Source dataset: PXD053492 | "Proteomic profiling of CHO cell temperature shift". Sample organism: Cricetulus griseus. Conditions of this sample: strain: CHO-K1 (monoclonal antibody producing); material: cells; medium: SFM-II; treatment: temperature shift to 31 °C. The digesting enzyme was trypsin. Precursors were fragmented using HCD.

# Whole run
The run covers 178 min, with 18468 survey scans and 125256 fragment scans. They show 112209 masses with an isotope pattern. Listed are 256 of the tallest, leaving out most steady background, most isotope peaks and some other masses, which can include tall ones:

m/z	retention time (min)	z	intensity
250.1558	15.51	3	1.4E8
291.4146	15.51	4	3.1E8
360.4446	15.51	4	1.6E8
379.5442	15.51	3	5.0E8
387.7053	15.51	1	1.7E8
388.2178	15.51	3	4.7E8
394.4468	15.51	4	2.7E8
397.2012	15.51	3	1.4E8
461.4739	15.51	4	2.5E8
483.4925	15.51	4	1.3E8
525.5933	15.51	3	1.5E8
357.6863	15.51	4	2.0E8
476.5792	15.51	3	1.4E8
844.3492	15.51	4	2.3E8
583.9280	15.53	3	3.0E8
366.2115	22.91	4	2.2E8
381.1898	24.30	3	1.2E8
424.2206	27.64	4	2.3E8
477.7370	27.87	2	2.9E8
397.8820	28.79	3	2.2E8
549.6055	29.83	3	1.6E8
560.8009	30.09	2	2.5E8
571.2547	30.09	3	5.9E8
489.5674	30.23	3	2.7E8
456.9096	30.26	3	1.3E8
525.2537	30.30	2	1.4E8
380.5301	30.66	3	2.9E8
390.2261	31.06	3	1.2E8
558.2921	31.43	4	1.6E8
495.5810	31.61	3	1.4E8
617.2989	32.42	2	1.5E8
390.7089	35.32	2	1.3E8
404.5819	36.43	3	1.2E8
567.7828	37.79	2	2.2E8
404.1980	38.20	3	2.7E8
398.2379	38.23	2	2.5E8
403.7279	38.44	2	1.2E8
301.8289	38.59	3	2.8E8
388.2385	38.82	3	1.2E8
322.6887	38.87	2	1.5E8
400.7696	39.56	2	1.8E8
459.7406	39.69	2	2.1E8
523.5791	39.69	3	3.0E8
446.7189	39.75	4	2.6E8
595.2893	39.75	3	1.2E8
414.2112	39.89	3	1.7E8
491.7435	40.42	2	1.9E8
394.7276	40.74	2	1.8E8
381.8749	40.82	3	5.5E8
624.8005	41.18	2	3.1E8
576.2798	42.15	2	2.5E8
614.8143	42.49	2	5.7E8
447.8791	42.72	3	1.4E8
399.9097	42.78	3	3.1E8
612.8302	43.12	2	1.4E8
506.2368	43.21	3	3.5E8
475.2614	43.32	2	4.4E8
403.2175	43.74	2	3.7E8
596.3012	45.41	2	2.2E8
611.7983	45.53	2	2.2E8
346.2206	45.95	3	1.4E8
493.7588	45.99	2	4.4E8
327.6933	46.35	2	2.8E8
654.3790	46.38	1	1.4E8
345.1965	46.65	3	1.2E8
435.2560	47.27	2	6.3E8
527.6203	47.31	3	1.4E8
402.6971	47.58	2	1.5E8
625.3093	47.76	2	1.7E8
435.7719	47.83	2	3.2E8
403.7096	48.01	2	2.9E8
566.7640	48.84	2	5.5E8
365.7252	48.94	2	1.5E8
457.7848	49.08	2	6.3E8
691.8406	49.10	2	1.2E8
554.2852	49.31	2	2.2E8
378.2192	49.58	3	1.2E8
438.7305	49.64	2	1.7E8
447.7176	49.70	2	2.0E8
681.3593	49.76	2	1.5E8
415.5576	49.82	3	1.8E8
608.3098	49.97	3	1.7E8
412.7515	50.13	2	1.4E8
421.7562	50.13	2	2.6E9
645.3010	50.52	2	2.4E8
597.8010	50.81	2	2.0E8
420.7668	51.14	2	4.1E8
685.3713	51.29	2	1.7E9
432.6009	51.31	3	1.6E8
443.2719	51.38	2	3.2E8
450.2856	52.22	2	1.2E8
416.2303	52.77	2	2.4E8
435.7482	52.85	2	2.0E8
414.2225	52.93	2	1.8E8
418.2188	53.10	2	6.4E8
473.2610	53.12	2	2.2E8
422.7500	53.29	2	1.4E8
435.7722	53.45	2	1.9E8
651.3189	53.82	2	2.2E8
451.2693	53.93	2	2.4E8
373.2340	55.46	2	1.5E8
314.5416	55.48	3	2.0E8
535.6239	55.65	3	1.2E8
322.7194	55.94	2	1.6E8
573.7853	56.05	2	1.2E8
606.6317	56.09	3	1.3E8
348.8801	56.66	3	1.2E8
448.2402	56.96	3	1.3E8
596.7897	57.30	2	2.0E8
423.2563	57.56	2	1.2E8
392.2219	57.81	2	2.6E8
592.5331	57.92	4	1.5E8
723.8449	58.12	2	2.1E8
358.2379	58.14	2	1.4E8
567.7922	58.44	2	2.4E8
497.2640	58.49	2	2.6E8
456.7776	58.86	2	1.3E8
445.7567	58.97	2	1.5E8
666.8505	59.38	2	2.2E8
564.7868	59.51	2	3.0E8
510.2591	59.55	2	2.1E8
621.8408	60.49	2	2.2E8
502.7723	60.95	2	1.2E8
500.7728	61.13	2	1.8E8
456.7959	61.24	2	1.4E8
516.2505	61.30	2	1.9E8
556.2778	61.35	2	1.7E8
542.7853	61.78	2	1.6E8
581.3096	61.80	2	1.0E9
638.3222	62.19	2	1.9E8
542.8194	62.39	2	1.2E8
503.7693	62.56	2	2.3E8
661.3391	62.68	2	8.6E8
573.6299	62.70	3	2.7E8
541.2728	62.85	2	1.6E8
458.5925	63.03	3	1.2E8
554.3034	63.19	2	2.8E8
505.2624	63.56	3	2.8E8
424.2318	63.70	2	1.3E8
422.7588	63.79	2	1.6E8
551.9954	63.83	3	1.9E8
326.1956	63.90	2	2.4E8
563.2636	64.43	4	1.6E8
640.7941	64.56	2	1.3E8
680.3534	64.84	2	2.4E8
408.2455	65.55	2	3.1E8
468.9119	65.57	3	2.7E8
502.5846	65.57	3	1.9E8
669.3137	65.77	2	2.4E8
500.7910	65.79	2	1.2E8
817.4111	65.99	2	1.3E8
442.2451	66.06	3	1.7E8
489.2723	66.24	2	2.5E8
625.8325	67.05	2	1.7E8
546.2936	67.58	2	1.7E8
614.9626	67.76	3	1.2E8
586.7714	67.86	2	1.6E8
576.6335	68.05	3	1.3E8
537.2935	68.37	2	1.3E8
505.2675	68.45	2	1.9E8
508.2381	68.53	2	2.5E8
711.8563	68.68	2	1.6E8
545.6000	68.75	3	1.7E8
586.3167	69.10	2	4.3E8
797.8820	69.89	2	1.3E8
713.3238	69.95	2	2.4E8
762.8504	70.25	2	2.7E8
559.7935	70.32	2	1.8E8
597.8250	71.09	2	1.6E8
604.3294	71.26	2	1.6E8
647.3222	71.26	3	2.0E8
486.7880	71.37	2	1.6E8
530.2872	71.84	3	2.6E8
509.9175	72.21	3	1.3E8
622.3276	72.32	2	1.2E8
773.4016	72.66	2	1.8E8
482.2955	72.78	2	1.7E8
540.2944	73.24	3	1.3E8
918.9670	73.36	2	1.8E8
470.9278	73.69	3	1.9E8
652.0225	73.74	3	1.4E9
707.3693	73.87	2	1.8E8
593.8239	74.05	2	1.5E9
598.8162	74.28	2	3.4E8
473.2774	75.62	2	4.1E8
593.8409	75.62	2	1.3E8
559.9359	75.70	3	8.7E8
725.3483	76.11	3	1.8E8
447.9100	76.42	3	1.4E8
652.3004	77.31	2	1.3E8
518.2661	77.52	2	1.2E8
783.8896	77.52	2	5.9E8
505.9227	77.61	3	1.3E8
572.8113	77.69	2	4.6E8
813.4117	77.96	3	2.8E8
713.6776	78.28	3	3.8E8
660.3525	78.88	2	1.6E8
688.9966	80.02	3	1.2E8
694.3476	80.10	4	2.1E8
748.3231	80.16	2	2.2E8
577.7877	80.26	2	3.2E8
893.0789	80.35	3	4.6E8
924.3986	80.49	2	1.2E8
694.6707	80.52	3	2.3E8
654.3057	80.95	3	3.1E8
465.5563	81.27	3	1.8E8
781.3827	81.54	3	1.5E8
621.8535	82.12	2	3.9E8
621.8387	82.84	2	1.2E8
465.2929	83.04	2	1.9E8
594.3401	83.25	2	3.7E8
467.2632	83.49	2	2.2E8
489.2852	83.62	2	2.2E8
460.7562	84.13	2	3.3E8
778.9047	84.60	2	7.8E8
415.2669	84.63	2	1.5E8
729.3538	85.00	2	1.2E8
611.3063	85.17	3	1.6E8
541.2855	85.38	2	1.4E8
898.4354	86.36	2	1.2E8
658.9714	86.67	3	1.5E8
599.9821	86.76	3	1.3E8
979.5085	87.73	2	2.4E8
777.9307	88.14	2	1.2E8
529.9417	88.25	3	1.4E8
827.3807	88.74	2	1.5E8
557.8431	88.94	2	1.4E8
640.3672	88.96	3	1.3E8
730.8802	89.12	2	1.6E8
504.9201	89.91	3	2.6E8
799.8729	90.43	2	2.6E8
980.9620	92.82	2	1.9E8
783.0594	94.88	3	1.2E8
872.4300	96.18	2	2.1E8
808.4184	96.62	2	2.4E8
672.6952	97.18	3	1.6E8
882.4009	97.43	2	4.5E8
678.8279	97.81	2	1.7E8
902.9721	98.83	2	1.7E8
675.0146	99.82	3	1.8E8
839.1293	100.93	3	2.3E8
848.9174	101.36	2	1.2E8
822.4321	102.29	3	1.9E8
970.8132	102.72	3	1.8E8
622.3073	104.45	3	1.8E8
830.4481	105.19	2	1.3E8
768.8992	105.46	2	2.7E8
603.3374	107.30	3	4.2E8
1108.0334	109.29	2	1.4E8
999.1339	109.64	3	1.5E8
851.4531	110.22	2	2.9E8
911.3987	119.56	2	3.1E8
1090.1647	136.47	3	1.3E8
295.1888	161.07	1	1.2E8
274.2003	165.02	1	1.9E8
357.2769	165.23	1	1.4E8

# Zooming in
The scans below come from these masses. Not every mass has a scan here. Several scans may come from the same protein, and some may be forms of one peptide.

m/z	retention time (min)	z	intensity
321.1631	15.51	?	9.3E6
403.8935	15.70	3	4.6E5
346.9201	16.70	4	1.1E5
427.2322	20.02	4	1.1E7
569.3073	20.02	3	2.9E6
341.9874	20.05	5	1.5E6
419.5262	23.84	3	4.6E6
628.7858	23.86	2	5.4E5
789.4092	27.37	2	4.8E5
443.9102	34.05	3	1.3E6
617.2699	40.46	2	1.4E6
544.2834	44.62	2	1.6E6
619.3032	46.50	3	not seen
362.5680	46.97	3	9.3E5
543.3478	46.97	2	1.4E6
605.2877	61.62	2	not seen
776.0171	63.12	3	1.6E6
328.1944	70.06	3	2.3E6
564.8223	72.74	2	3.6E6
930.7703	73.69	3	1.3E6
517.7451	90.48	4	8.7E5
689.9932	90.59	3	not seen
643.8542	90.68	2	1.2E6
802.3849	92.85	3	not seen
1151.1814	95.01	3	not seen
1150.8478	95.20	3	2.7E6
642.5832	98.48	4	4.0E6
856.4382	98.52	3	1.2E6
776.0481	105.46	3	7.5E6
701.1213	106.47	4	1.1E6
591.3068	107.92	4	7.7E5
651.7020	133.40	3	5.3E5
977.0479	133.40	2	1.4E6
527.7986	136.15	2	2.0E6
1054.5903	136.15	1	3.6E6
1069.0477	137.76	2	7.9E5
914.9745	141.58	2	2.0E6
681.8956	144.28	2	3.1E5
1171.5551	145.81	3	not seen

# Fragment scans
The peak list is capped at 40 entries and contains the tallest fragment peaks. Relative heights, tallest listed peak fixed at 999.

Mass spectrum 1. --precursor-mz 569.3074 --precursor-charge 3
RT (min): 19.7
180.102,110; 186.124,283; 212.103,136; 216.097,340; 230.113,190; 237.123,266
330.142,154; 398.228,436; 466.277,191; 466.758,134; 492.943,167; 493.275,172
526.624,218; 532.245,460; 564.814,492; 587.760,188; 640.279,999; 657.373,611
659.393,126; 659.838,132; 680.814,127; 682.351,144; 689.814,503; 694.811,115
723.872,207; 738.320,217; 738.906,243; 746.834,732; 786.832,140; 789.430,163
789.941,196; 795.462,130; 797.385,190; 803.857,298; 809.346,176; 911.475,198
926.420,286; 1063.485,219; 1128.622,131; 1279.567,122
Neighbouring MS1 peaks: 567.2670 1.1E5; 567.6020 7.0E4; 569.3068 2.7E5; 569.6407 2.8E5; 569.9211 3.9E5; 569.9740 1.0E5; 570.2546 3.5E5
Ion assignments: 398.228 is y_7^2+, 466.758 is y_8^2+, 1128.622 is y_10, 564.814 is y_10^2+, 657.373 is y_12^2+, 738.906 is y_13^2+, 492.943 is y_13^3+, 789.430 is y_14^2+, 526.624 is y_14^3+, 230.113 is b_3, 911.475 is b_9, 659.838 is b_13^2+, 723.872 is b_14^2+, 212.103 is b_3-H2O, 493.275 is y_13^3+ isotope
What it could be:
- GATYGKPVHHGVNQLK (0.99)
Protein: Ribosomal protein L15 (Rpl15, G3H1F4)

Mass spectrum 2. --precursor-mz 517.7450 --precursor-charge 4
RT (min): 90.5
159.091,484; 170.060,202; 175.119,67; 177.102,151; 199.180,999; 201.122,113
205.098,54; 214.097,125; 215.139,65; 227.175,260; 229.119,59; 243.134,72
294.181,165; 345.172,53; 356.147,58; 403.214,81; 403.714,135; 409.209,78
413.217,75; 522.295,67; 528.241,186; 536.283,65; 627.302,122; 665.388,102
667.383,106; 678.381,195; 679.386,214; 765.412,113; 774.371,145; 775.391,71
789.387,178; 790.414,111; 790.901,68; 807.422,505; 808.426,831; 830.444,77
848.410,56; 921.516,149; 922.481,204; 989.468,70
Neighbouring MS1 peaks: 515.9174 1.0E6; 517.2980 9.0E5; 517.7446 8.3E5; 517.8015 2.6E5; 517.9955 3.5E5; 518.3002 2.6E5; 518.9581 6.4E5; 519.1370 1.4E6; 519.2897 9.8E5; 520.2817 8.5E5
Ion assignments: 413.217 is y_3, 528.241 is y_4, 627.302 is y_5, 774.371 is y_6, 989.468 is y_8, 790.901 is y_13^2+, 848.410 is y_14^2+, 345.172 is a_2, 159.091 is immonium W
What it could be:
- WWDNLNHLSQFVDHEK (0.90)
Protein: Isopentenyl-diphosphate Delta-isomerase 1 (Idi1, G3GR90)
Looks chimeric with: LIEGVLDFK/2 at m/z 517.30, with 227.175 is b_2, 294.181 is y_2, 409.209 is y_3, 522.295 is y_4, 678.381 is y_6, 807.422 is y_7

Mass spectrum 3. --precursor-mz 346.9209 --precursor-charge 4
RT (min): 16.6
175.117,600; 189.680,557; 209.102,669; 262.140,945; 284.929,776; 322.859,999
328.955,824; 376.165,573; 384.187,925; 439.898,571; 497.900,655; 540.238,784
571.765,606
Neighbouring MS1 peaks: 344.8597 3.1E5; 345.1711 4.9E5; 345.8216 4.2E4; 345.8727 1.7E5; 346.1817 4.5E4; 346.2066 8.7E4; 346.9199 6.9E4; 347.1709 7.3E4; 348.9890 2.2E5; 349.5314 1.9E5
Ion assignments: 262.140 is y_2, 571.765 is y_9^2+, 540.238 is b_4, 384.187 is b_6^2+
What it could be:
- KNC[+57.0215]HLNENIDK (0.90)
Protein: Isopentenyl-diphosphate Delta-isomerase 1 (Idi1, G3GR90)

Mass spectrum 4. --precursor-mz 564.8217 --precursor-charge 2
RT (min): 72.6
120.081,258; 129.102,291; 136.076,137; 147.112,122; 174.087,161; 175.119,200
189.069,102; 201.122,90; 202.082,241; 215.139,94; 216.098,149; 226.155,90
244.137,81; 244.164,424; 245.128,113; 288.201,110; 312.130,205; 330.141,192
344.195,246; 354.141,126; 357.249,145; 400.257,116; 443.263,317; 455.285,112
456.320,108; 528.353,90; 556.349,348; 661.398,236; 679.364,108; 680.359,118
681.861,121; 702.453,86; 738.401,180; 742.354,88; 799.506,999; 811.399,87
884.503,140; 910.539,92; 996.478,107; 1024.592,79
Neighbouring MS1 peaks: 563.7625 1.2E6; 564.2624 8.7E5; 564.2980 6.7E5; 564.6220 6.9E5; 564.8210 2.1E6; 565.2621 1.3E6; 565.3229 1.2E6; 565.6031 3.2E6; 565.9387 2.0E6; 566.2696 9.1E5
Ion assignments: 147.112 is y_1, 244.164 is y_2, 357.249 is y_3, 456.320 is y_4, 702.453 is y_6, 799.506 is y_7, 400.257 is y_7^2+, 202.082 is b_2, 330.141 is b_3, 129.102 is y_1-H2O, 226.155 is y_2-H2O, 910.539 is y_8-NH3, 312.130 is b_3-H2O, 174.087 is a_2, 216.098 is internal SQ, 245.128 is internal PF, 344.195 is internal PFV, 443.263 is internal PFVV, 556.349 is internal PFVVL, 120.081 is immonium F
What it could be:
- NSQPFVVLPK (0.99)
Protein: Niban apoptosis regulator 1 (Niban1, G3H9S0)

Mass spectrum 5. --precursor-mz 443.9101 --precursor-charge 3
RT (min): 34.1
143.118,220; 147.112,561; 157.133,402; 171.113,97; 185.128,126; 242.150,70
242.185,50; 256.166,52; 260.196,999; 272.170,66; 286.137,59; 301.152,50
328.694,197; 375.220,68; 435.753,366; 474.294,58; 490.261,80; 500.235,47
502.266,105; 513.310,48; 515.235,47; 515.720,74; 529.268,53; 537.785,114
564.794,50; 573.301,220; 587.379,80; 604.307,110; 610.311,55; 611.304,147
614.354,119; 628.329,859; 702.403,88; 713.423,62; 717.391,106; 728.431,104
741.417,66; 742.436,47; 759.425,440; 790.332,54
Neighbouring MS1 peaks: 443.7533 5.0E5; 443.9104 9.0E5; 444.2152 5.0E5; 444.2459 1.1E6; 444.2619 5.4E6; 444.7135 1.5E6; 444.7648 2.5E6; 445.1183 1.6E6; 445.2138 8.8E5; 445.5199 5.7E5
Ion assignments: 147.112 is y_1, 614.354 is y_5, 742.436 is y_6, 502.266 is y_8^2+, 537.785 is y_9^2+, 573.301 is y_10^2+, 185.128 is b_2, 256.166 is b_3, 529.268 is y_9-NH3^2+, 564.794 is y_10-NH3^2+, 157.133 is a_2
What it could be:
- ALAATC[+57.0215]KPELQK (0.98)
Protein: Niban apoptosis regulator 1 (Niban1, G3H9S0)
Looks chimeric with: KGDIVDIK/2 at m/z 444.26, with 260.196 is y_2, 301.152 is b_3, 474.294 is y_4, 587.379 is y_5, 628.329 is b_6, 702.403 is y_6, 741.417 is b_7, 759.425 is y_7

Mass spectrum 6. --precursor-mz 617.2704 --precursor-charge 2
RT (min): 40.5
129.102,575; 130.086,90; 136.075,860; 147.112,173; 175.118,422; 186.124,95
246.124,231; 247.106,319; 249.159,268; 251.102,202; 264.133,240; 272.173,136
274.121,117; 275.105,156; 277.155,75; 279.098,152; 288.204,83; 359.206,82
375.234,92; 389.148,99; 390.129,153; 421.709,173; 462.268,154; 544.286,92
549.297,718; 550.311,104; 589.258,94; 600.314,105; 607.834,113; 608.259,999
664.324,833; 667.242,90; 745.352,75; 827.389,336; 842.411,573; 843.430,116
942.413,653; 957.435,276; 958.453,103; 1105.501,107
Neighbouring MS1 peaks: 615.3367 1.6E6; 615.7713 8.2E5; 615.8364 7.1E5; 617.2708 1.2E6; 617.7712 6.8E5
Ion assignments: 175.118 is y_1, 375.234 is y_3, 462.268 is y_4, 549.297 is y_5, 664.324 is y_6, 827.389 is y_7, 942.413 is y_8, 274.121 is b_2-H2O, 275.105 is b_2-NH3, 389.148 is b_3-H2O, 390.129 is b_3-NH3, 264.133 is a_2, 251.102 is internal YD-CO, 279.098 is internal YD, 136.075 is immonium Y
What it could be:
- QYDYDSSTVR (0.99)
Protein: Niban apoptosis regulator 1 (Niban1, G3H9S0)

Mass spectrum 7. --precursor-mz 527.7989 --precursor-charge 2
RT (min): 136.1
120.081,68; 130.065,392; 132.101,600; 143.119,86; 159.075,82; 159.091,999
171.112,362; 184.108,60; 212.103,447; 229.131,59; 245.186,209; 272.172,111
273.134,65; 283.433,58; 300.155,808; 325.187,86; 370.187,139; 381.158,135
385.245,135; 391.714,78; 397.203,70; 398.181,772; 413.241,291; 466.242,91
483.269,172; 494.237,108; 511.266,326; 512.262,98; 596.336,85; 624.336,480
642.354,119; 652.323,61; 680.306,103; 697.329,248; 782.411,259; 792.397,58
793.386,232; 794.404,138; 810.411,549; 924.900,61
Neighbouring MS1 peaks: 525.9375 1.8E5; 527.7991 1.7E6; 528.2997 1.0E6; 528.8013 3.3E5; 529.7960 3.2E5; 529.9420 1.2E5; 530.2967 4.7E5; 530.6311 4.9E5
Ion assignments: 132.101 is y_1, 245.186 is y_2, 642.354 is y_5, 171.112 is b_2, 300.155 is b_3, 413.241 is b_4, 624.336 is b_6, 810.411 is b_7, 792.397 is b_7-H2O, 793.386 is b_7-NH3, 143.119 is a_2, 385.245 is a_4, 596.336 is a_6, 184.108 is internal PN-CO, 212.103 is internal PN, 325.187 is internal LPN, 398.181 is internal PNW, 511.266 is internal LPNW, 159.091 is immonium W
What it could be:
- LGELPNWIL (0.99)
Protein: ATP synthase F(0) complex subunit f, mitochondrial (Atp5mf, A0A8C2MD74)

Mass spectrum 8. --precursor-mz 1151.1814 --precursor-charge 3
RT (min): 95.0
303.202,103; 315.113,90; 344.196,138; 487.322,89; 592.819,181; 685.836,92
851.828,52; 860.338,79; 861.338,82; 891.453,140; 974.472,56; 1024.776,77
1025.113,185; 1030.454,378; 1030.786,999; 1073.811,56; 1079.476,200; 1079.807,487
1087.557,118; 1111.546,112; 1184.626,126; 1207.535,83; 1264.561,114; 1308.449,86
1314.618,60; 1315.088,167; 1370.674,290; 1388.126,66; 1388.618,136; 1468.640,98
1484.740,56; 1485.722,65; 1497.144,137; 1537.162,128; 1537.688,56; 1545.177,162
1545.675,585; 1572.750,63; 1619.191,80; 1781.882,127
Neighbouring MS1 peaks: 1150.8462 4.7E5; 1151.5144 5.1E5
Ion assignments: 303.202 is y_3, 487.322 is y_5, 974.472 is y_9, 1087.557 is y_10, 1370.674 is y_13, 685.836 is y_13^2+, 1484.740 is y_14, 1781.882 is y_17, 891.453 is y_17^2+, 1264.561 is y_23^2+, 1315.088 is y_24^2+, 1388.618 is y_25^2+, 1468.640 is y_26^2+, 1497.144 is y_27^2+, 1545.675 is y_28^2+, 1030.786 is y_28^3+, 1619.191 is y_29^2+, 1079.807 is y_29^3+, 1537.162 is y_28-NH3^2+, 344.196 is b_3-H2O, 315.113 is internal PGC[+57.0215]
What it could be:
- ITFPGC[+57.0215]FTN[+0.9840]SC[+57.0215]C[+57.0215]SHPLSNPGELEENDAIGVK (0.40)
- ITFPGC[+57.0215]FTNSC[+57.0215]C[+57.0215]SHPLSN[+0.9840]PGELEENDAIGVK (0.20)
Protein: Isopentenyl-diphosphate Delta-isomerase 1 (Idi1, G3GR90), if the peptide is right

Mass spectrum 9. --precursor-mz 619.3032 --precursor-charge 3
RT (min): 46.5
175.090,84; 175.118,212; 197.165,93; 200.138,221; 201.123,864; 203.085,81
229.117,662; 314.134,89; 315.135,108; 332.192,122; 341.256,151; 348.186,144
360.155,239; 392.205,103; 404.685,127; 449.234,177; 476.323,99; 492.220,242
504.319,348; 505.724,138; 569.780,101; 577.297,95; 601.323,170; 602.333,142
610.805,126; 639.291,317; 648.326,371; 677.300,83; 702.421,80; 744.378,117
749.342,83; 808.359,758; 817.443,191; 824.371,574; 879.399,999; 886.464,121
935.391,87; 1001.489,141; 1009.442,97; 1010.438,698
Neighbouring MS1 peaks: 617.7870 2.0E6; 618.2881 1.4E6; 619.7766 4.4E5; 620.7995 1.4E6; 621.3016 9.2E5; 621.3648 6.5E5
Ion assignments: 332.192 is y_3, 492.220 is y_4, 639.291 is y_5, 824.371 is y_7, 341.256 is b_3, 504.319 is b_4, 702.421 is b_6, 817.443 is b_7, 935.391 is y_8-NH3, 886.464 is b_8-H2O, 476.323 is a_4, 314.134 is internal PTD
What it could be:
- KVIYPTDSQGQFC[+57.0215]GQK (0.99)
Protein: Choline transporter-like protein (Slc44a2, A0A9J7GVS2)

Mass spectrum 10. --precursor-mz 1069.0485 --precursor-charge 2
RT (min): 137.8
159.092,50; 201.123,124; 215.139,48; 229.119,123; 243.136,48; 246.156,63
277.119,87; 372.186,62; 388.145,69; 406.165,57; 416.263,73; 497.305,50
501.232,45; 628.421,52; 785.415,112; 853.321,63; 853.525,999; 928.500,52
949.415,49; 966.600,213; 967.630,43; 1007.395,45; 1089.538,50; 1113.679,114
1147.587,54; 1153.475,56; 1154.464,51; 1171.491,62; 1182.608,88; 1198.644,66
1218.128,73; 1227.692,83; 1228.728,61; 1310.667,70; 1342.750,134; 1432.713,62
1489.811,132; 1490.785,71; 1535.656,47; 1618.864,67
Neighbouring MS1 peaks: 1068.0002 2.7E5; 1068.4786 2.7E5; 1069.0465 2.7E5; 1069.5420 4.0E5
Ion assignments: 246.156 is y_2, 416.263 is y_4, 628.421 is y_6, 853.525 is y_9, 966.600 is y_10, 1113.679 is y_11, 1342.750 is y_13, 1489.811 is y_14, 1618.864 is y_15, 243.136 is b_2, 1171.491 is b_9, 372.186 is b_3-H2O, 501.232 is b_4-H2O, 1007.395 is b_8-NH3, 1153.475 is b_9-H2O, 1154.464 is b_9-NH3, 215.139 is a_2, 277.119 is internal FE
What it could be:
- ELFEEFDNFLPGAVIGIAR (0.99)
Protein: Arf-GAP with coiled-coil, ANK repeat and PH domain-containing protein (I79_000610, G3GSJ5)

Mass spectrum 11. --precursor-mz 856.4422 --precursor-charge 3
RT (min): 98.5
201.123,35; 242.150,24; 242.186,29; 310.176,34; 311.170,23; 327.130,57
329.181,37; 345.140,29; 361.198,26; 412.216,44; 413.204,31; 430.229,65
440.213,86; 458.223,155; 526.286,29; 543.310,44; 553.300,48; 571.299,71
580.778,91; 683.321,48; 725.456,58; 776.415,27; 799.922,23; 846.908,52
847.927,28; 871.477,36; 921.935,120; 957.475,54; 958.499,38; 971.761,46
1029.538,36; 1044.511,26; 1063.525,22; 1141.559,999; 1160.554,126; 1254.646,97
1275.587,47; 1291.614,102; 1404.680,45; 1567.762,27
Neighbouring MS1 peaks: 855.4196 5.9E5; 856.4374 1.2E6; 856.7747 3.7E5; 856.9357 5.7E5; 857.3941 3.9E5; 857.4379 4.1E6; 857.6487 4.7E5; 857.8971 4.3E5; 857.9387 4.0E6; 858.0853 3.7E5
Ion assignments: 1160.554 is y_9, 580.778 is y_9^2+, 1275.587 is y_10, 921.935 is y_15^2+, 1063.525 is y_18^2+, 242.186 is b_2, 725.456 is b_7
What it could be:
- LKAELGIPLEEVDPNEMHYLTR (0.60)
Protein: Isopentenyl-diphosphate Delta-isomerase 1 (Idi1, G3GR90), if the peptide is right

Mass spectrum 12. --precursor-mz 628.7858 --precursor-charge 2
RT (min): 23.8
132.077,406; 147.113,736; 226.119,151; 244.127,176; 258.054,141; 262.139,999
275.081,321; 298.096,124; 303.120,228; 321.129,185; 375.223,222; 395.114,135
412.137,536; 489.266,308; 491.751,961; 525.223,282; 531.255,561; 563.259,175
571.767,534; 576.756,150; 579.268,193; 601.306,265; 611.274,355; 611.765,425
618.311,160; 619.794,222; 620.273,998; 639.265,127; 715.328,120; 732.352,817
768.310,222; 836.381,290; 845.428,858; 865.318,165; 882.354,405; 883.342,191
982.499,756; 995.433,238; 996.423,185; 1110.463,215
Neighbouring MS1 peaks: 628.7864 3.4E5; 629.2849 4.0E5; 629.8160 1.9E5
Compared with scan 3, this peptide measures about 128.10 Da lighter. Recurring here: scan 3's y_2 and y_9^2+. Moved by the same mass: scan 3's b_4 to 412.137 (b_3 here).
Ion assignments: 147.113 is y_1, 262.139 is y_2, 375.223 is y_3, 489.266 is y_4, 618.311 is y_5, 732.352 is y_6, 845.428 is y_7, 982.499 is y_8, 491.751 is y_8^2+, 571.767 is y_9^2+, 275.081 is b_2, 412.137 is b_3, 525.223 is b_4, 639.265 is b_5, 768.310 is b_6, 882.354 is b_7, 995.433 is b_8, 1110.463 is b_9, 244.127 is y_2-H2O, 715.328 is y_6-NH3, 563.259 is y_9-NH3^2+, 258.054 is b_2-NH3, 395.114 is b_3-NH3, 865.318 is b_7-NH3, 611.274 is a_5, 620.273 is precursor-NH3^2+, 298.096 is internal C[+57.0215]H
What it could be:
- NC[+57.0215]HLNENIDK (0.99)
Protein: Isopentenyl-diphosphate Delta-isomerase 1 (Idi1, G3GR90)

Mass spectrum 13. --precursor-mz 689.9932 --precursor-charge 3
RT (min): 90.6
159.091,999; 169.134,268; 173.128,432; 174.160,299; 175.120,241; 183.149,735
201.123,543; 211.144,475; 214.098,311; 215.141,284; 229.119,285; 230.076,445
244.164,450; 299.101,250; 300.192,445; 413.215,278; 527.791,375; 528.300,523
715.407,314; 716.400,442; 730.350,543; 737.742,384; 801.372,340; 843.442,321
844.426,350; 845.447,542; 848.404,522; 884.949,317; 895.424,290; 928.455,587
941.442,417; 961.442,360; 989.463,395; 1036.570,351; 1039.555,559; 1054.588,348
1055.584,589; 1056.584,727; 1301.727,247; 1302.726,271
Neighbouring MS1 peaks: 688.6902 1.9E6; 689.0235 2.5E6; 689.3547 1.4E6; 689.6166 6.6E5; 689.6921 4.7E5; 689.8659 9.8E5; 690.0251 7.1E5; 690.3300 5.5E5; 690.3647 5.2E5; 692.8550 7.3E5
The same neutral mass as scan 2, in a different charge state and at about the same time. Shared peaks include that scan's y_3, y_8 and y_14^2+.
Ion assignments: 413.215 is y_3, 989.463 is y_8, 848.404 is y_14^2+, 941.442 is y_15^2+, 159.091 is immonium W
What it could be:
- WWDNLNHLSQFVDHEK (0.90)
Protein: Isopentenyl-diphosphate Delta-isomerase 1 (Idi1, G3GR90)

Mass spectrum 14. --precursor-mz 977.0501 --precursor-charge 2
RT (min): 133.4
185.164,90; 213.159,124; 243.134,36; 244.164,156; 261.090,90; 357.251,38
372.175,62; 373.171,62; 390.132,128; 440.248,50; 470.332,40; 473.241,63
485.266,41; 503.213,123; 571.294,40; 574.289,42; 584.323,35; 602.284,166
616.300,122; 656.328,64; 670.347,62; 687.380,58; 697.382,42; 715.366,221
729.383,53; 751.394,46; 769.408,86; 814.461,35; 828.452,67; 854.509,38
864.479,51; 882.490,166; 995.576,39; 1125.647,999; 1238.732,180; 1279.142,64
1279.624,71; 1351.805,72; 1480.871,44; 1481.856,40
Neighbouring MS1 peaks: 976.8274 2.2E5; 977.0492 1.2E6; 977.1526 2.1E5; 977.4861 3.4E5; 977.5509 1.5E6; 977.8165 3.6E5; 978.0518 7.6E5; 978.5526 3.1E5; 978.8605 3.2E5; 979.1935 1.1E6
Ion assignments: 244.164 is y_2, 357.251 is y_3, 470.332 is y_4, 814.461 is y_7, 1125.647 is y_10, 1238.732 is y_11, 1351.805 is y_12, 213.159 is b_2, 473.241 is b_4, 602.284 is b_5, 715.366 is b_6, 828.452 is b_7, 185.164 is a_2, 574.289 is a_5, 243.134 is internal EL, 261.090 is internal ME, 372.175 is internal EEL, 390.132 is internal MEE, 440.248 is internal PTLQ, 503.213 is internal MEEL, 656.328 is internal PTLQTD
What it could be:
- LVMEELLPTLQTDLLPK (0.99)
Protein: Niban apoptosis regulator 1 (Niban1, G3H9S0)

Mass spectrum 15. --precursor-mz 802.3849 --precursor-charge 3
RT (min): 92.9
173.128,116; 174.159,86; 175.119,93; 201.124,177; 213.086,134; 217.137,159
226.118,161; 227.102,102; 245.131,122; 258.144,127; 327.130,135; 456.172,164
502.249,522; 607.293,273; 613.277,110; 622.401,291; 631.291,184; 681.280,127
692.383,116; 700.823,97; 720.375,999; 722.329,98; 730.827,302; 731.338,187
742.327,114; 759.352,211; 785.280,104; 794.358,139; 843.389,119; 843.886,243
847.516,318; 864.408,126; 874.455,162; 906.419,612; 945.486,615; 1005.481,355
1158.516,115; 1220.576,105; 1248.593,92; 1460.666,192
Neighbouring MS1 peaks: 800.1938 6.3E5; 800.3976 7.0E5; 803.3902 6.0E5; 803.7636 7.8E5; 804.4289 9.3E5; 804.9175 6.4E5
Ion assignments: 502.249 is y_4, 631.291 is y_5, 759.352 is y_6, 906.419 is y_7, 1005.481 is y_8, 1248.593 is y_10, 1460.666 is y_12, 730.827 is y_12^2+, 843.389 is y_15^2+, 607.293 is b_5, 720.375 is b_6, 874.455 is b_8, 945.486 is b_9, 700.823 is b_13^2+, 258.144 is y_2-H2O, 613.277 is y_5-H2O, 742.327 is y_6-NH3, 722.329 is y_12-NH3^2+, 622.401 is b_6-H3PO4, 847.516 is b_9-H3PO4, 692.383 is a_6, 213.086 is internal PD, 226.118 is internal PGA, 227.102 is internal EP, 327.130 is internal PDN, 456.172 is internal PDNE
What it could be:
- RVS[+79.9663]AILPGAPDNEVFQEPEEK (0.90)
Protein: Niban apoptosis regulator 1 (Niban1, G3H9S0)

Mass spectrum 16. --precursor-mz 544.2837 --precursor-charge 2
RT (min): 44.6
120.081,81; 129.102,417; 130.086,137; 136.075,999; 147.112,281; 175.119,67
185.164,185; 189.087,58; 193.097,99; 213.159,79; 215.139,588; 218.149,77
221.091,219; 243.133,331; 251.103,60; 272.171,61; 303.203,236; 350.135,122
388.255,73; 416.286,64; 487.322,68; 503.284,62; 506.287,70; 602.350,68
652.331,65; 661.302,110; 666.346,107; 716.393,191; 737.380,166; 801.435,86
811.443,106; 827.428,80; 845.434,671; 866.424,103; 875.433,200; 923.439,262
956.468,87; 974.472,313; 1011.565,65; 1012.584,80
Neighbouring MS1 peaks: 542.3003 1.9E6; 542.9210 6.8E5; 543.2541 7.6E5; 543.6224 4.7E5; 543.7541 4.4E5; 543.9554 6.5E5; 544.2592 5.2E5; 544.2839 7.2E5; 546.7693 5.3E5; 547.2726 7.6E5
Ion assignments: 147.112 is y_1, 303.203 is y_3, 416.286 is y_4, 487.322 is y_5, 602.350 is y_6, 716.393 is y_7, 845.434 is y_8, 974.472 is y_9, 243.133 is b_2, 129.102 is y_1-H2O, 130.086 is y_1-NH3, 827.428 is y_8-H2O, 956.468 is y_9-H2O, 923.439 is b_9-H2O, 215.139 is a_2
What it could be:
- LEENDAIGVK (0.99)
Protein: Isopentenyl-diphosphate Delta-isomerase 1 (Idi1, G3GR90)

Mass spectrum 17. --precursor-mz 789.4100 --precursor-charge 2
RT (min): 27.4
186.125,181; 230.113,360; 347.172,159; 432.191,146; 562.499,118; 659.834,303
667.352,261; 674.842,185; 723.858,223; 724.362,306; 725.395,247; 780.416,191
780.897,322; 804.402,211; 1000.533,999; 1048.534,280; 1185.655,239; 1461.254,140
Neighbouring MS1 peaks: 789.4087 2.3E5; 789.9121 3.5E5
Compared with scan 1, the neutral mass is about 128.09 Da lighter. The peaks in common include that scan's b_3, b_13^2+ and b_14^2+. Moved by the same mass, divided by the ion's charge: scan 1's y_10 to 1000.533 (y_9 here), y_14^2+ to 725.395 (y_13^2+ here).
Ion assignments: 667.352 is y_6, 804.402 is y_7, 1000.533 is y_9, 1185.655 is y_11, 725.395 is y_13^2+, 230.113 is b_3, 1048.534 is b_10, 659.834 is b_13^2+, 723.858 is b_14^2+, 432.191 is b_5-H2O, 780.416 is precursor-H2O^2+, 780.897 is precursor-NH3^2+, 186.125 is internal GK, 724.362 is b_14^2+ isotope
What it could be:
- GATYGKPVHHGVNQL (0.99)
Protein: Ribosomal protein L15 (Rpl15, G3H1F4)

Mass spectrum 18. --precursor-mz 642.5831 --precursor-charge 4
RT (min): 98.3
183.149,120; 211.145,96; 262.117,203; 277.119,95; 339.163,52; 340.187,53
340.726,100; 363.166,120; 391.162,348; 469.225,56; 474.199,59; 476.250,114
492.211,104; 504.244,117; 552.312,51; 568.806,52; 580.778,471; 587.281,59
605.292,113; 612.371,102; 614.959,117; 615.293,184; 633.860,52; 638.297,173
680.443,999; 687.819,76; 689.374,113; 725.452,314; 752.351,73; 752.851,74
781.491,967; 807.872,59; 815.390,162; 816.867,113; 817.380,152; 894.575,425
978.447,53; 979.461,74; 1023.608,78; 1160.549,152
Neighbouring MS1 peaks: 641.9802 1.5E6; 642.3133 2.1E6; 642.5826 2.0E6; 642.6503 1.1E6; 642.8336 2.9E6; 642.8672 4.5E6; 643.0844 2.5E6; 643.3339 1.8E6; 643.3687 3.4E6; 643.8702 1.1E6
Ion assignments: 552.312 is y_4, 689.374 is y_5, 1160.549 is y_9, 580.778 is y_9^2+, 638.297 is y_10^2+, 687.819 is y_11^2+, 752.351 is y_12^2+, 816.867 is y_13^2+, 614.959 is y_15^3+, 612.371 is b_6, 725.452 is b_7, 807.872 is y_13-H2O^2+, 340.187 is internal PLE, 469.225 is internal PLEE, 615.293 is y_15^3+ isotope, 752.851 is y_12^2+ isotope
What it could be:
- LKAELGIPLEEVDPNEMHYLTR (0.90)
Protein: Isopentenyl-diphosphate Delta-isomerase 1 (Idi1, G3GR90)

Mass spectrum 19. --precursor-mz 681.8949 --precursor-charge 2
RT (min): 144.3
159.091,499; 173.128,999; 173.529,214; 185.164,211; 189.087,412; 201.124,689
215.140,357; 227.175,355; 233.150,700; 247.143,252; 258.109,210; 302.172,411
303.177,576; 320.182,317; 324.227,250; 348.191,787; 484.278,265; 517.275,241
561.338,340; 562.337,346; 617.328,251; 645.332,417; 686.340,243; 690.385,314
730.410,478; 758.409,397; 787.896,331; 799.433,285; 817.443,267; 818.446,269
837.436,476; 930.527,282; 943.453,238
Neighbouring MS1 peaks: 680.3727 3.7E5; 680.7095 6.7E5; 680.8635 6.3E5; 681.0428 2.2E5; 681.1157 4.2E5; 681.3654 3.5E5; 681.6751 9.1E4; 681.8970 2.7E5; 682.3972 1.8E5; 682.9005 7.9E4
Ion assignments: 233.150 is y_2, 320.182 is y_3, 201.124 is b_2, 348.191 is b_3, 817.443 is b_7, 930.527 is b_8, 215.140 is y_2-H2O, 302.172 is y_3-H2O, 799.433 is b_7-H2O, 173.128 is a_2, 189.087 is internal ST, 227.175 is internal LL, 247.143 is internal FV, 258.109 is internal QE, 484.278 is internal QELL, 818.446 is b_7 isotope
What it could be:
- SLFVQELLLSTL (0.99)
Protein: E3 ubiquitin-protein ligase KCMF1 (Kcmf1, A0A9J7K0J8)

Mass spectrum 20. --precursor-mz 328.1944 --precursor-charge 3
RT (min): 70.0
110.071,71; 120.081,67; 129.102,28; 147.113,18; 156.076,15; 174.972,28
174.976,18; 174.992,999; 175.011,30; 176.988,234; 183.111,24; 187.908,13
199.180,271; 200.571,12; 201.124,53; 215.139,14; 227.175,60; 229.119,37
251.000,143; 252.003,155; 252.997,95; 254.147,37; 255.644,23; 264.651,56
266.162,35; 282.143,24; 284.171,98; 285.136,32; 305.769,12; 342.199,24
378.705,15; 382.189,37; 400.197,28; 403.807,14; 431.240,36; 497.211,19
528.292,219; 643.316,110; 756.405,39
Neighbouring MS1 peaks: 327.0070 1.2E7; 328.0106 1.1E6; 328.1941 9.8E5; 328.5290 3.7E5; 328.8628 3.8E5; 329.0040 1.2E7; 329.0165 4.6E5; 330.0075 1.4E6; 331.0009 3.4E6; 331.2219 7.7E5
Ion assignments: 147.113 is y_1, 284.171 is y_2, 431.240 is y_3, 528.292 is y_4, 264.651 is y_4^2+, 643.316 is y_5, 756.405 is y_6, 378.705 is y_6^2+, 227.175 is b_2, 129.102 is y_1-H2O, 266.162 is y_2-H2O, 199.180 is a_2, 342.199 is internal LID, 382.189 is internal PFH, 497.211 is internal DPFH, 110.071 is immonium H, 120.081 is immonium F
What it could be:
- ILIDPFHK (0.99)
Protein: Ribosomal protein L15 (Rpl15, G3H1F4)

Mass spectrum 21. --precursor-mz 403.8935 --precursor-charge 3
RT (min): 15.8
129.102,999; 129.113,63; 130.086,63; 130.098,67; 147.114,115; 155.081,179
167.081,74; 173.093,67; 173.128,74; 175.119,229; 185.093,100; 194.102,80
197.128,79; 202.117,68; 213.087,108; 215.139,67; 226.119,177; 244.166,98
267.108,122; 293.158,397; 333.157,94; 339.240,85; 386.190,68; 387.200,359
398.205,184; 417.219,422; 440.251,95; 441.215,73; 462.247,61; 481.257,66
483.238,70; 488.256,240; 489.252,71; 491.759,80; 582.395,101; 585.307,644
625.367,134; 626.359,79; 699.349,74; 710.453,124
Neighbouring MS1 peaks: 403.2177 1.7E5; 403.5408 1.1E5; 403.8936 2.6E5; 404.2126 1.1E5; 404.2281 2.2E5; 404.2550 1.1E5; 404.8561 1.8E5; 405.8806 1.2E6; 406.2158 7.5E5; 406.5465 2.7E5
Ion assignments: 175.119 is y_1, 417.219 is y_3, 488.256 is y_4, 585.307 is y_5, 293.158 is y_5^2+, 699.349 is y_6, 491.759 is y_9^2+, 625.367 is b_6, 483.238 is y_9-NH3^2+, 398.205 is internal PSVN, 129.113 is immonium R
What it could be:
- VKPSVNPANQR (0.99)
Protein: Cyclic AMP-dependent transcription factor ATF-6 alpha isoform X2 (Atf6, A0A9J7JJE8)

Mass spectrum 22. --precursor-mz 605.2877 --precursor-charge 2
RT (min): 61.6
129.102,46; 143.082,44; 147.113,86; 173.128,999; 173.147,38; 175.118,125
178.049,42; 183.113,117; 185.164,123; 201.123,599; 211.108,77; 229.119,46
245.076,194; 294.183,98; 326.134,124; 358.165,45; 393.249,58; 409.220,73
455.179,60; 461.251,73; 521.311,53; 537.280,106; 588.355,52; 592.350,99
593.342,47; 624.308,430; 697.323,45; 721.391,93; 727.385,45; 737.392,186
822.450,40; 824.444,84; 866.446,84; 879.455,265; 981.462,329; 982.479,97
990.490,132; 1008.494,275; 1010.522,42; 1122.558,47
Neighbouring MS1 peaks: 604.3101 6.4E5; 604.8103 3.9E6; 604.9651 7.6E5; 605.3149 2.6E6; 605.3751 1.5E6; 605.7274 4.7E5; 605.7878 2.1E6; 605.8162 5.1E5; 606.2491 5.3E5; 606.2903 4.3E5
Ion assignments: 175.118 is y_1, 409.220 is y_3, 537.280 is y_4, 624.308 is y_5, 737.392 is y_6, 866.446 is y_7, 981.462 is y_8, 229.119 is b_2, 211.108 is b_2-H2O, 326.134 is b_3-H2O, 455.179 is b_4-H2O, 201.123 is a_2
What it could be:
- EVDELSQSFR (0.99)
Protein: Niban apoptosis regulator 1 (Niban1, G3H9S0)
Looks chimeric with: SLEGTEAQVFK/2 at m/z 604.81, with 147.113 is y_1, 294.183 is y_2, 393.249 is y_3, 521.311 is y_4, 721.391 is y_6, 879.455 is y_8, 1008.494 is y_9

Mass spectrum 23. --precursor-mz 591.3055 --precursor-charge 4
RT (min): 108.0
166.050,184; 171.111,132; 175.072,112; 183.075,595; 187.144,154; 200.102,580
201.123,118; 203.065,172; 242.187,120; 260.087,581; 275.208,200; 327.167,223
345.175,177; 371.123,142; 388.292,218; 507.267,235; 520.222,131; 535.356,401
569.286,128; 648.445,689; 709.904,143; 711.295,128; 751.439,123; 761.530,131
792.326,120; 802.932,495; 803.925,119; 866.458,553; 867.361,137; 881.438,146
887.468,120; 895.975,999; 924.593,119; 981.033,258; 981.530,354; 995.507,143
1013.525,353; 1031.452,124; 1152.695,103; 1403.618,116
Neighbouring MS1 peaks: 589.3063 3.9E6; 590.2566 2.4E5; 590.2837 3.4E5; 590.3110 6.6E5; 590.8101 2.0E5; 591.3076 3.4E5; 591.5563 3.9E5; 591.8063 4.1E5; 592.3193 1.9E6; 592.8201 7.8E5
Ion assignments: 275.208 is y_2, 388.292 is y_3, 535.356 is y_4, 648.445 is y_5, 761.530 is y_6, 924.593 is y_7, 1152.695 is y_9, 709.904 is y_11^2+, 802.932 is y_13^2+, 895.975 is y_14^2+, 981.033 is y_16^2+, 200.102 is b_2, 887.468 is y_14-NH3^2+, 183.075 is b_2-NH3, 711.295 is b_13-NH3^2+, 171.111 is internal GI, 175.072 is internal SD-CO, 203.065 is internal SD, 242.187 is internal LK, 260.087 is internal SDG, 981.530 is y_16^2+ isotope
What it could be:
- AQSDGIWGEHEIDYILFLKK (0.99)
Protein: Isopentenyl-diphosphate Delta-isomerase 1 (Idi1, G3GR90)

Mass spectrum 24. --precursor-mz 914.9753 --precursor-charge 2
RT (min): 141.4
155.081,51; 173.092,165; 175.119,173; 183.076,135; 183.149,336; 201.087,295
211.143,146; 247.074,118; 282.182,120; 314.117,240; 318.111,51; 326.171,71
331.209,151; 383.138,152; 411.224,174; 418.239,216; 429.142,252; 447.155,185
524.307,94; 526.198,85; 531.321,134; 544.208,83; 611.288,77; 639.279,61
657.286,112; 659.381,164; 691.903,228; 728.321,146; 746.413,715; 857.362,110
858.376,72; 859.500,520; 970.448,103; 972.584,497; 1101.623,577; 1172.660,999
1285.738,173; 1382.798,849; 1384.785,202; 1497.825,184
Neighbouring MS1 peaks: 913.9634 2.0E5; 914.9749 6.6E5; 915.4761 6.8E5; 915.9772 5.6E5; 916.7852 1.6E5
Ion assignments: 175.119 is y_1, 331.209 is y_3, 418.239 is y_4, 531.321 is y_5, 659.381 is y_6, 746.413 is y_7, 859.500 is y_8, 972.584 is y_9, 1101.623 is y_10, 1172.660 is y_11, 1285.738 is y_12, 1382.798 is y_13, 691.903 is y_13^2+, 1497.825 is y_14, 201.087 is b_2, 447.155 is b_4, 544.208 is b_5, 657.286 is b_6, 728.321 is b_7, 857.362 is b_8, 970.448 is b_9, 183.076 is b_2-H2O, 314.117 is b_3-H2O, 429.142 is b_4-H2O, 526.198 is b_5-H2O, 639.279 is b_6-H2O, 173.092 is a_2, 183.149 is internal PI-CO, 211.143 is internal PI, 247.074 is internal MD, 282.182 is internal PIA, 318.111 is internal AMD, 326.171 is internal DPI, 411.224 is internal PIAE, 524.307 is internal PIAEL
What it could be:
- EAMDPIAELLSQLSGVR (0.99)
Protein: E3 ubiquitin-protein ligase KCMF1 (Kcmf1, A0A9J7K0J8)

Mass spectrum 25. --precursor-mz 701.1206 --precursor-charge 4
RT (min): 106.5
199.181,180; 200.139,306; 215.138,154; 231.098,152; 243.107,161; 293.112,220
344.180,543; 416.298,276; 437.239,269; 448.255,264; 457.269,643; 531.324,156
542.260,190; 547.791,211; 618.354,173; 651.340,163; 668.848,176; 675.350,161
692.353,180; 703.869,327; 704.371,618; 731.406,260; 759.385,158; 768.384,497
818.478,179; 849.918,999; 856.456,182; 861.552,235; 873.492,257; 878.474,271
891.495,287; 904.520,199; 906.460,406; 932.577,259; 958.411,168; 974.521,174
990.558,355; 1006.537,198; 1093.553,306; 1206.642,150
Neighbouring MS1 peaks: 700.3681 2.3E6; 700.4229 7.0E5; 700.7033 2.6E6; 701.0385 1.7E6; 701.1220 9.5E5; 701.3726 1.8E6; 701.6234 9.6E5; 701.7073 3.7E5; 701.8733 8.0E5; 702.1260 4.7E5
Ion assignments: 416.298 is y_3, 531.324 is y_4, 731.406 is y_6, 878.474 is y_7, 1006.537 is y_8, 1093.553 is y_9, 1206.642 is y_10, 703.869 is y_12^2+, 768.384 is y_13^2+, 849.918 is y_14^2+, 906.460 is y_15^2+, 651.340 is y_23^4+, 200.139 is b_2, 891.495 is b_9, 990.558 is b_10, 759.385 is y_13-H2O^2+, 618.354 is b_6-H2O, 873.492 is b_9-H2O, 437.239 is b_9-H2O^2+, 293.112 is internal YE
What it could be:
- AKPPLEPGTVLYEAELSQFAEDIRK (0.99)
Protein: Niban apoptosis regulator 1 (Niban1, G3H9S0)

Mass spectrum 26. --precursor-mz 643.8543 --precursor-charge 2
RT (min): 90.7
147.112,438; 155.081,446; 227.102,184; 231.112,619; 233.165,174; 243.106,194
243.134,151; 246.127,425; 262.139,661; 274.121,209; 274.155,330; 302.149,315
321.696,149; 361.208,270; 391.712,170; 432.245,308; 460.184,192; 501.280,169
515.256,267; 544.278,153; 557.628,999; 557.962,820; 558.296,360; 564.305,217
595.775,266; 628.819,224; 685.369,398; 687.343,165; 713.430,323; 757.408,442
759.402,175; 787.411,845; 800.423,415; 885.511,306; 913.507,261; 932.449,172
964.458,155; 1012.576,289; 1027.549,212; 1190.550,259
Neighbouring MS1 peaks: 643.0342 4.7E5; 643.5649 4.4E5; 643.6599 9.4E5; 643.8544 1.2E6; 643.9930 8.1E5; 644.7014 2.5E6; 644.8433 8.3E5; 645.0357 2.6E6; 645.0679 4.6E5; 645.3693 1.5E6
Ion assignments: 501.280 is y_5, 713.430 is y_7, 1012.576 is y_10, 274.121 is b_2, 460.184 is b_4, 246.127 is a_2
What it could be:
- C[+57.0215]LADILVATPGR selected as M+1 (0.40)
Protein: ATP-dependent RNA helicase (Ddx51, A0A3L7HMZ7), if the peptide is right

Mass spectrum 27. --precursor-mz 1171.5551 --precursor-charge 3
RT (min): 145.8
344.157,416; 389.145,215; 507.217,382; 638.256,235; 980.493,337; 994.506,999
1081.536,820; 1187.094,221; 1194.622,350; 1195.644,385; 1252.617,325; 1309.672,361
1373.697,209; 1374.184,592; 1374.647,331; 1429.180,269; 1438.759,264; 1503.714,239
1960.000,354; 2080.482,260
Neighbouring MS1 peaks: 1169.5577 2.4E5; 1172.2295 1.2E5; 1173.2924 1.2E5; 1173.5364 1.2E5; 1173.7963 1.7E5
Ion assignments: 994.506 is y_9, 1081.536 is y_10, 1194.622 is y_11, 1960.000 is y_17, 980.493 is y_17^2+, 1187.094 is y_21^2+, 1252.617 is y_22^2+, 1373.697 is y_24^2+, 344.157 is b_3, 507.217 is b_4, 638.256 is b_5, 1429.180 is y_25-NH3^2+
What it could be:
- TQNYMQELMENAVFTFEQLLSPHLQGEASR selected as M+1 (0.80)
- TQNYMQ[+0.9840]ELMENAVFTFEQLLSPHLQGEASR (0.10)
Protein: Niban apoptosis regulator 1 (Niban1, G3H9S0)

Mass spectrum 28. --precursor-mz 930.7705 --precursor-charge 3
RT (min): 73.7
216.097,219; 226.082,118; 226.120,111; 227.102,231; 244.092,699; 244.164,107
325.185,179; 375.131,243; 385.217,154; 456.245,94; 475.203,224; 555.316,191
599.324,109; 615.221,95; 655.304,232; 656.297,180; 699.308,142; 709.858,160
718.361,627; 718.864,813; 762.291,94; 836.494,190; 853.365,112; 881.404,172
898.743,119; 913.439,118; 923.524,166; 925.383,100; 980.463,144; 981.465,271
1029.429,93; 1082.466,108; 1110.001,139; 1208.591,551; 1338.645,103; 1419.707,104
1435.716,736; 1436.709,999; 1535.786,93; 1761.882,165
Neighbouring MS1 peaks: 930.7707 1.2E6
Ion assignments: 385.217 is y_3, 555.316 is y_5, 836.494 is y_8, 923.524 is y_9, 1338.645 is y_13, 1435.716 is y_14, 718.361 is y_14^2+, 244.092 is b_2, 375.131 is b_3, 699.308 is b_6, 1029.429 is b_9, 226.082 is b_2-H2O, 216.097 is a_2, 226.120 is internal PQ, 227.102 is internal PE, 325.185 is internal PQV, 655.304 is internal PQVSEN, 718.864 is y_14^2+ isotope, 1436.709 is y_14 isotope
What it could be:
- NEMPQVSENPEVPGENDSPALAVHTK selected as M+1 (0.65)
- NEMPQVSENPEVPGEN[+0.9840]DSPALAVHTK (0.05)
- NEMPQVSEN[+0.9840]PEVPGENDSPALAVHTK (0.05)
Protein: Niban apoptosis regulator 1 (Niban1, G3H9S0), if the peptide is right

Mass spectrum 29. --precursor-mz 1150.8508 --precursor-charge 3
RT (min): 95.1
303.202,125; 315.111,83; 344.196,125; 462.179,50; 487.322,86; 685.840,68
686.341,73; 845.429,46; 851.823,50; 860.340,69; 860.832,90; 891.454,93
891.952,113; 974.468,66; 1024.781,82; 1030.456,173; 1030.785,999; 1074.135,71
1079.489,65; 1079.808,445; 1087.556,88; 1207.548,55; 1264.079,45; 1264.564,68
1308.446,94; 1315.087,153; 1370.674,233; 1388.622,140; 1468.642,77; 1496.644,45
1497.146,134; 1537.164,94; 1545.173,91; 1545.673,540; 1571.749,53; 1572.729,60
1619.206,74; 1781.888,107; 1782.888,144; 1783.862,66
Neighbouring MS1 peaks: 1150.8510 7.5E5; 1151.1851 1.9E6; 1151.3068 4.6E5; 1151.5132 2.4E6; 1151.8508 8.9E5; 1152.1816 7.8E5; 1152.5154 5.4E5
Against scan 16, this peptide measures about 2362.98 Da heavier. Shared peaks include that scan's y_3, y_5, y_8 and y_9.
Ion assignments: 303.202 is y_3, 487.322 is y_5, 845.429 is y_8, 974.468 is y_9, 1087.556 is y_10, 1370.674 is y_13, 685.840 is y_13^2+, 1571.749 is y_15, 1781.888 is y_17, 891.454 is y_17^2+, 1264.079 is y_23^2+, 1496.644 is y_27^2+, 1545.173 is y_28^2+, 344.196 is b_3-H2O, 315.111 is internal PGC[+57.0215], 462.179 is internal FPGC[+57.0215], 686.341 is y_13^2+ isotope, 891.952 is y_17^2+ isotope, 1497.146 is y_27^2+ isotope, 1782.888 is y_17 isotope
What it could be:
- ITFPGC[+57.0215]FTNSC[+57.0215]C[+57.0215]SHPLSNPGELEENDAIGVK (0.90)
Protein: Isopentenyl-diphosphate Delta-isomerase 1 (Idi1, G3GR90)

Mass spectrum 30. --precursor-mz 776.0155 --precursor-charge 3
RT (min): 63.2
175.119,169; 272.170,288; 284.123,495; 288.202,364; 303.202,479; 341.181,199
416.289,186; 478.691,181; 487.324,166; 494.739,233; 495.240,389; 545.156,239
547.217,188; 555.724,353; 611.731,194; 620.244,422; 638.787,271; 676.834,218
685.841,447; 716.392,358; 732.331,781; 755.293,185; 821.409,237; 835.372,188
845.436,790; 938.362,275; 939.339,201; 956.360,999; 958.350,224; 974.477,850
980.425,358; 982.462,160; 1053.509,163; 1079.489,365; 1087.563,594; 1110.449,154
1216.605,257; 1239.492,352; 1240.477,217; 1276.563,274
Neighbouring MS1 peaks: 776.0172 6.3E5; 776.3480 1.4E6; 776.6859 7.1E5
Compared with scan 29, the neutral mass is about 1124.51 Da lighter. The peaks in common include scan 29's y_3, y_5, y_8, y_9, y_10 and y_13^2+.
Ion assignments: 303.202 is y_3, 416.289 is y_4, 487.324 is y_5, 716.392 is y_7, 845.436 is y_8, 974.477 is y_9, 1087.563 is y_10, 1216.605 is y_11, 685.841 is y_13^2+, 545.156 is b_4, 755.293 is b_6, 956.360 is b_8, 478.691 is b_8^2+, 1110.449 is b_10, 555.724 is b_10^2+, 1239.492 is b_11, 620.244 is b_11^2+, 676.834 is y_13-H2O^2+, 938.362 is b_8-H2O, 939.339 is b_8-NH3, 547.217 is b_10-NH3^2+, 611.731 is b_11-NH3^2+, 284.123 is internal PGE
What it could be:
- C[+57.0215]C[+57.0215]SHPLSNPGELEENDAIGVK (0.99)
Protein: Isopentenyl-diphosphate Delta-isomerase 1 (Idi1, G3GR90)

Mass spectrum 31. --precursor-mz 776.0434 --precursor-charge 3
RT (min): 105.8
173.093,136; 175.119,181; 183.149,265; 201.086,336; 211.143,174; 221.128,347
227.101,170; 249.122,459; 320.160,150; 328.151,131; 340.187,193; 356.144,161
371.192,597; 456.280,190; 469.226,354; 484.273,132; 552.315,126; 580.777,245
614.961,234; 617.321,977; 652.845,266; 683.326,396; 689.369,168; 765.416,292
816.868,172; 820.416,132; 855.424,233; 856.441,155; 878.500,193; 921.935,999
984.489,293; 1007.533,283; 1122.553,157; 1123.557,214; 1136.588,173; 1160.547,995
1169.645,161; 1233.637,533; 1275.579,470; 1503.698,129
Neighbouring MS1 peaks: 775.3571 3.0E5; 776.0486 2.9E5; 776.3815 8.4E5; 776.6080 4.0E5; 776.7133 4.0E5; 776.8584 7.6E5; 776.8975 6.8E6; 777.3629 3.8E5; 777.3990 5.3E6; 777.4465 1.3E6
Relative to scan 18, the neutral mass is about 241.19 Da lighter. Recurring here: that scan's y_4, y_5, y_9, y_9^2+ and y_13^2+.
Ion assignments: 175.119 is y_1, 552.315 is y_4, 689.369 is y_5, 820.416 is y_6, 1160.547 is y_9, 580.777 is y_9^2+, 1275.579 is y_10, 1503.698 is y_12, 816.868 is y_13^2+, 921.935 is y_15^2+, 201.086 is b_2, 371.192 is b_4, 484.273 is b_5, 173.093 is a_2, 456.280 is a_5, 183.149 is internal IP-CO, 211.143 is internal IP, 340.187 is internal PLE, 469.226 is internal PLEE, 683.326 is internal PLEEVD
What it could be:
- AELGIPLEEVDPNEMHYLTR (0.90)
Protein: Isopentenyl-diphosphate Delta-isomerase 1 (Idi1, G3GR90)
Looks chimeric with: TFAPEEISAM[+15.9949]VLTK/2 at m/z 776.90, with 249.122 is b_2, 320.160 is b_3, 765.416 is y_7, 878.500 is y_8, 1136.588 is y_10, 1233.637 is y_11

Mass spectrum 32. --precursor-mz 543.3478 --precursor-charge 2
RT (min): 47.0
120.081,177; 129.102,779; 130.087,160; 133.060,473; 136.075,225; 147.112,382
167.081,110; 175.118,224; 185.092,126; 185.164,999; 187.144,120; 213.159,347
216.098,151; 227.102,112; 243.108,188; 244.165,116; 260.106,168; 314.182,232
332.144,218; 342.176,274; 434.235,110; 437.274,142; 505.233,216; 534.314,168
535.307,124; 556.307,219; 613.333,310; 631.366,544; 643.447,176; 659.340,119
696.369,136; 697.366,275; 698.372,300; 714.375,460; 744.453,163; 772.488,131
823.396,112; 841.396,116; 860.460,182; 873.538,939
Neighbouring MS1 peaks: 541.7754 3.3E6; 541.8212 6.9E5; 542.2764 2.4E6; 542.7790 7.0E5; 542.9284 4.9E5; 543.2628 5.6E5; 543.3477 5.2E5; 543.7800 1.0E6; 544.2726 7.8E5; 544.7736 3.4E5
Ion assignments: 147.112 is y_1, 643.447 is y_6, 772.488 is y_7, 873.538 is y_8, 437.274 is y_8^2+, 213.159 is b_2, 129.102 is y_1-H2O, 130.087 is y_1-NH3, 185.164 is a_2
What it could be:
- VITEAAILKK (0.90)
Protein: Niban apoptosis regulator 1 (Niban1, G3H9S0)
Looks chimeric with: GAMLTGPPGTGK/2 at m/z 543.78, with 260.106 is b_3, 556.307 is y_6, 613.333 is y_7, 714.375 is y_8

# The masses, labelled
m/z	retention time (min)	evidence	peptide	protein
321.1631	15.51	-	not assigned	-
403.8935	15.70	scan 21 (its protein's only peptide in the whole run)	VKPSVNPANQR	Atf6 (rests on one peptide)
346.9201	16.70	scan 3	KNC[+57.0215]HLNENIDK	Idi1
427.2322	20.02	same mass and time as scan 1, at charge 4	GATYGKPVHHGVNQLK	Rpl15
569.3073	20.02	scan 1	GATYGKPVHHGVNQLK	Rpl15
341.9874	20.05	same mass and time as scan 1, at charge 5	GATYGKPVHHGVNQLK	Rpl15
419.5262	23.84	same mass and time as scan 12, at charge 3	NC[+57.0215]HLNENIDK	Idi1
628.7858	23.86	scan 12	NC[+57.0215]HLNENIDK	Idi1
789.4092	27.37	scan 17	GATYGKPVHHGVNQL	Rpl15
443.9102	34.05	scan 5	ALAATC[+57.0215]KPELQK	Niban1
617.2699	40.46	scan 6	QYDYDSSTVR	Niban1
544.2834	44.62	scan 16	LEENDAIGVK	Idi1
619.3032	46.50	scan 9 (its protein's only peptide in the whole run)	KVIYPTDSQGQFC[+57.0215]GQK	Slc44a2 (rests on one peptide)
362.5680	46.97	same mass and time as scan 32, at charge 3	VITEAAILKK	Niban1
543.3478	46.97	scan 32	VITEAAILKK	Niban1
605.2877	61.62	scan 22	EVDELSQSFR	Niban1
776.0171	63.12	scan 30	C[+57.0215]C[+57.0215]SHPLSNPGELEENDAIGVK	Idi1
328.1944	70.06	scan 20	ILIDPFHK	Rpl15
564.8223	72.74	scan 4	NSQPFVVLPK	Niban1
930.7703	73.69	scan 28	NEMPQVSENPEVPGENDSPALAVHTK selected as M+1 (uncertain)	Niban1, if the peptide is right
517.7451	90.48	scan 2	WWDNLNHLSQFVDHEK	Idi1
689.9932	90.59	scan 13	WWDNLNHLSQFVDHEK	Idi1
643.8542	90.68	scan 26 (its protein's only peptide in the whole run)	C[+57.0215]LADILVATPGR selected as M+1 (only a guess)	Ddx51, if the peptide is right (rests on one peptide)
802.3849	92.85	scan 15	RVS[+79.9663]AILPGAPDNEVFQEPEEK	Niban1
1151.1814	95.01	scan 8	ITFPGC[+57.0215]FTN[+0.9840]SC[+57.0215]C[+57.0215]SHPLSNPGELEENDAIGVK (only a guess)	Idi1, if the peptide is right
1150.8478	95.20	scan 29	ITFPGC[+57.0215]FTNSC[+57.0215]C[+57.0215]SHPLSNPGELEENDAIGVK	Idi1
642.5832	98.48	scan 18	LKAELGIPLEEVDPNEMHYLTR	Idi1
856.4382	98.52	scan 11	LKAELGIPLEEVDPNEMHYLTR (uncertain)	Idi1, if the peptide is right
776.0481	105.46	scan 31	AELGIPLEEVDPNEMHYLTR	Idi1
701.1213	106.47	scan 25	AKPPLEPGTVLYEAELSQFAEDIRK	Niban1
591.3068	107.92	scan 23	AQSDGIWGEHEIDYILFLKK	Idi1
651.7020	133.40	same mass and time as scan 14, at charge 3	LVMEELLPTLQTDLLPK	Niban1
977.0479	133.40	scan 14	LVMEELLPTLQTDLLPK	Niban1
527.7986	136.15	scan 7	LGELPNWIL	Atp5mf
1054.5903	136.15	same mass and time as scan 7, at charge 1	LGELPNWIL	Atp5mf
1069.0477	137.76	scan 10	ELFEEFDNFLPGAVIGIAR	Arf-GAP with coiled-coil, ANK repeat and PH domain-containing protein (G3GSJ5)
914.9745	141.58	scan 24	EAMDPIAELLSQLSGVR	Kcmf1
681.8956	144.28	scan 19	SLFVQELLLSTL	Kcmf1
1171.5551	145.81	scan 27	TQNYMQELMENAVFTFEQLLSPHLQGEASR selected as M+1 (uncertain)	Niban1

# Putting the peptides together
- Scans 1, 17 and 20: 3 peptides of Ribosomal protein L15 (Rpl15, G3H1F4). These scans cover residues 78-93 and 133-140 of its 204 residues.
- Scans 2, 3, 12, 13, 16, 18, 23, 29, 30 and 31: 9 peptides of Isopentenyl-diphosphate Delta-isomerase 1 (Idi1, G3GR90). These scans cover residues 95-105, 133-163, 170-191, 196-215 and 266-281 of its 285 residues. Scans 8 and 11 may belong here too.
- Scans 4, 5, 6, 14, 15, 22, 25, 27 and 32: 9 peptides of Niban apoptosis regulator 1 (Niban1, G3H9S0). These scans cover residues 61-85, 150-159, 243-259, 371-380, 438-467, 482-491, 510-521, 555-564 and 599-619 of its 930 residues. Scan 28 may belong here too.
- Scans 19 and 24: 2 peptides of E3 ubiquitin-protein ligase KCMF1 (Kcmf1, A0A9J7K0J8). These scans cover residues 194-210 and 317-328 of its 381 residues.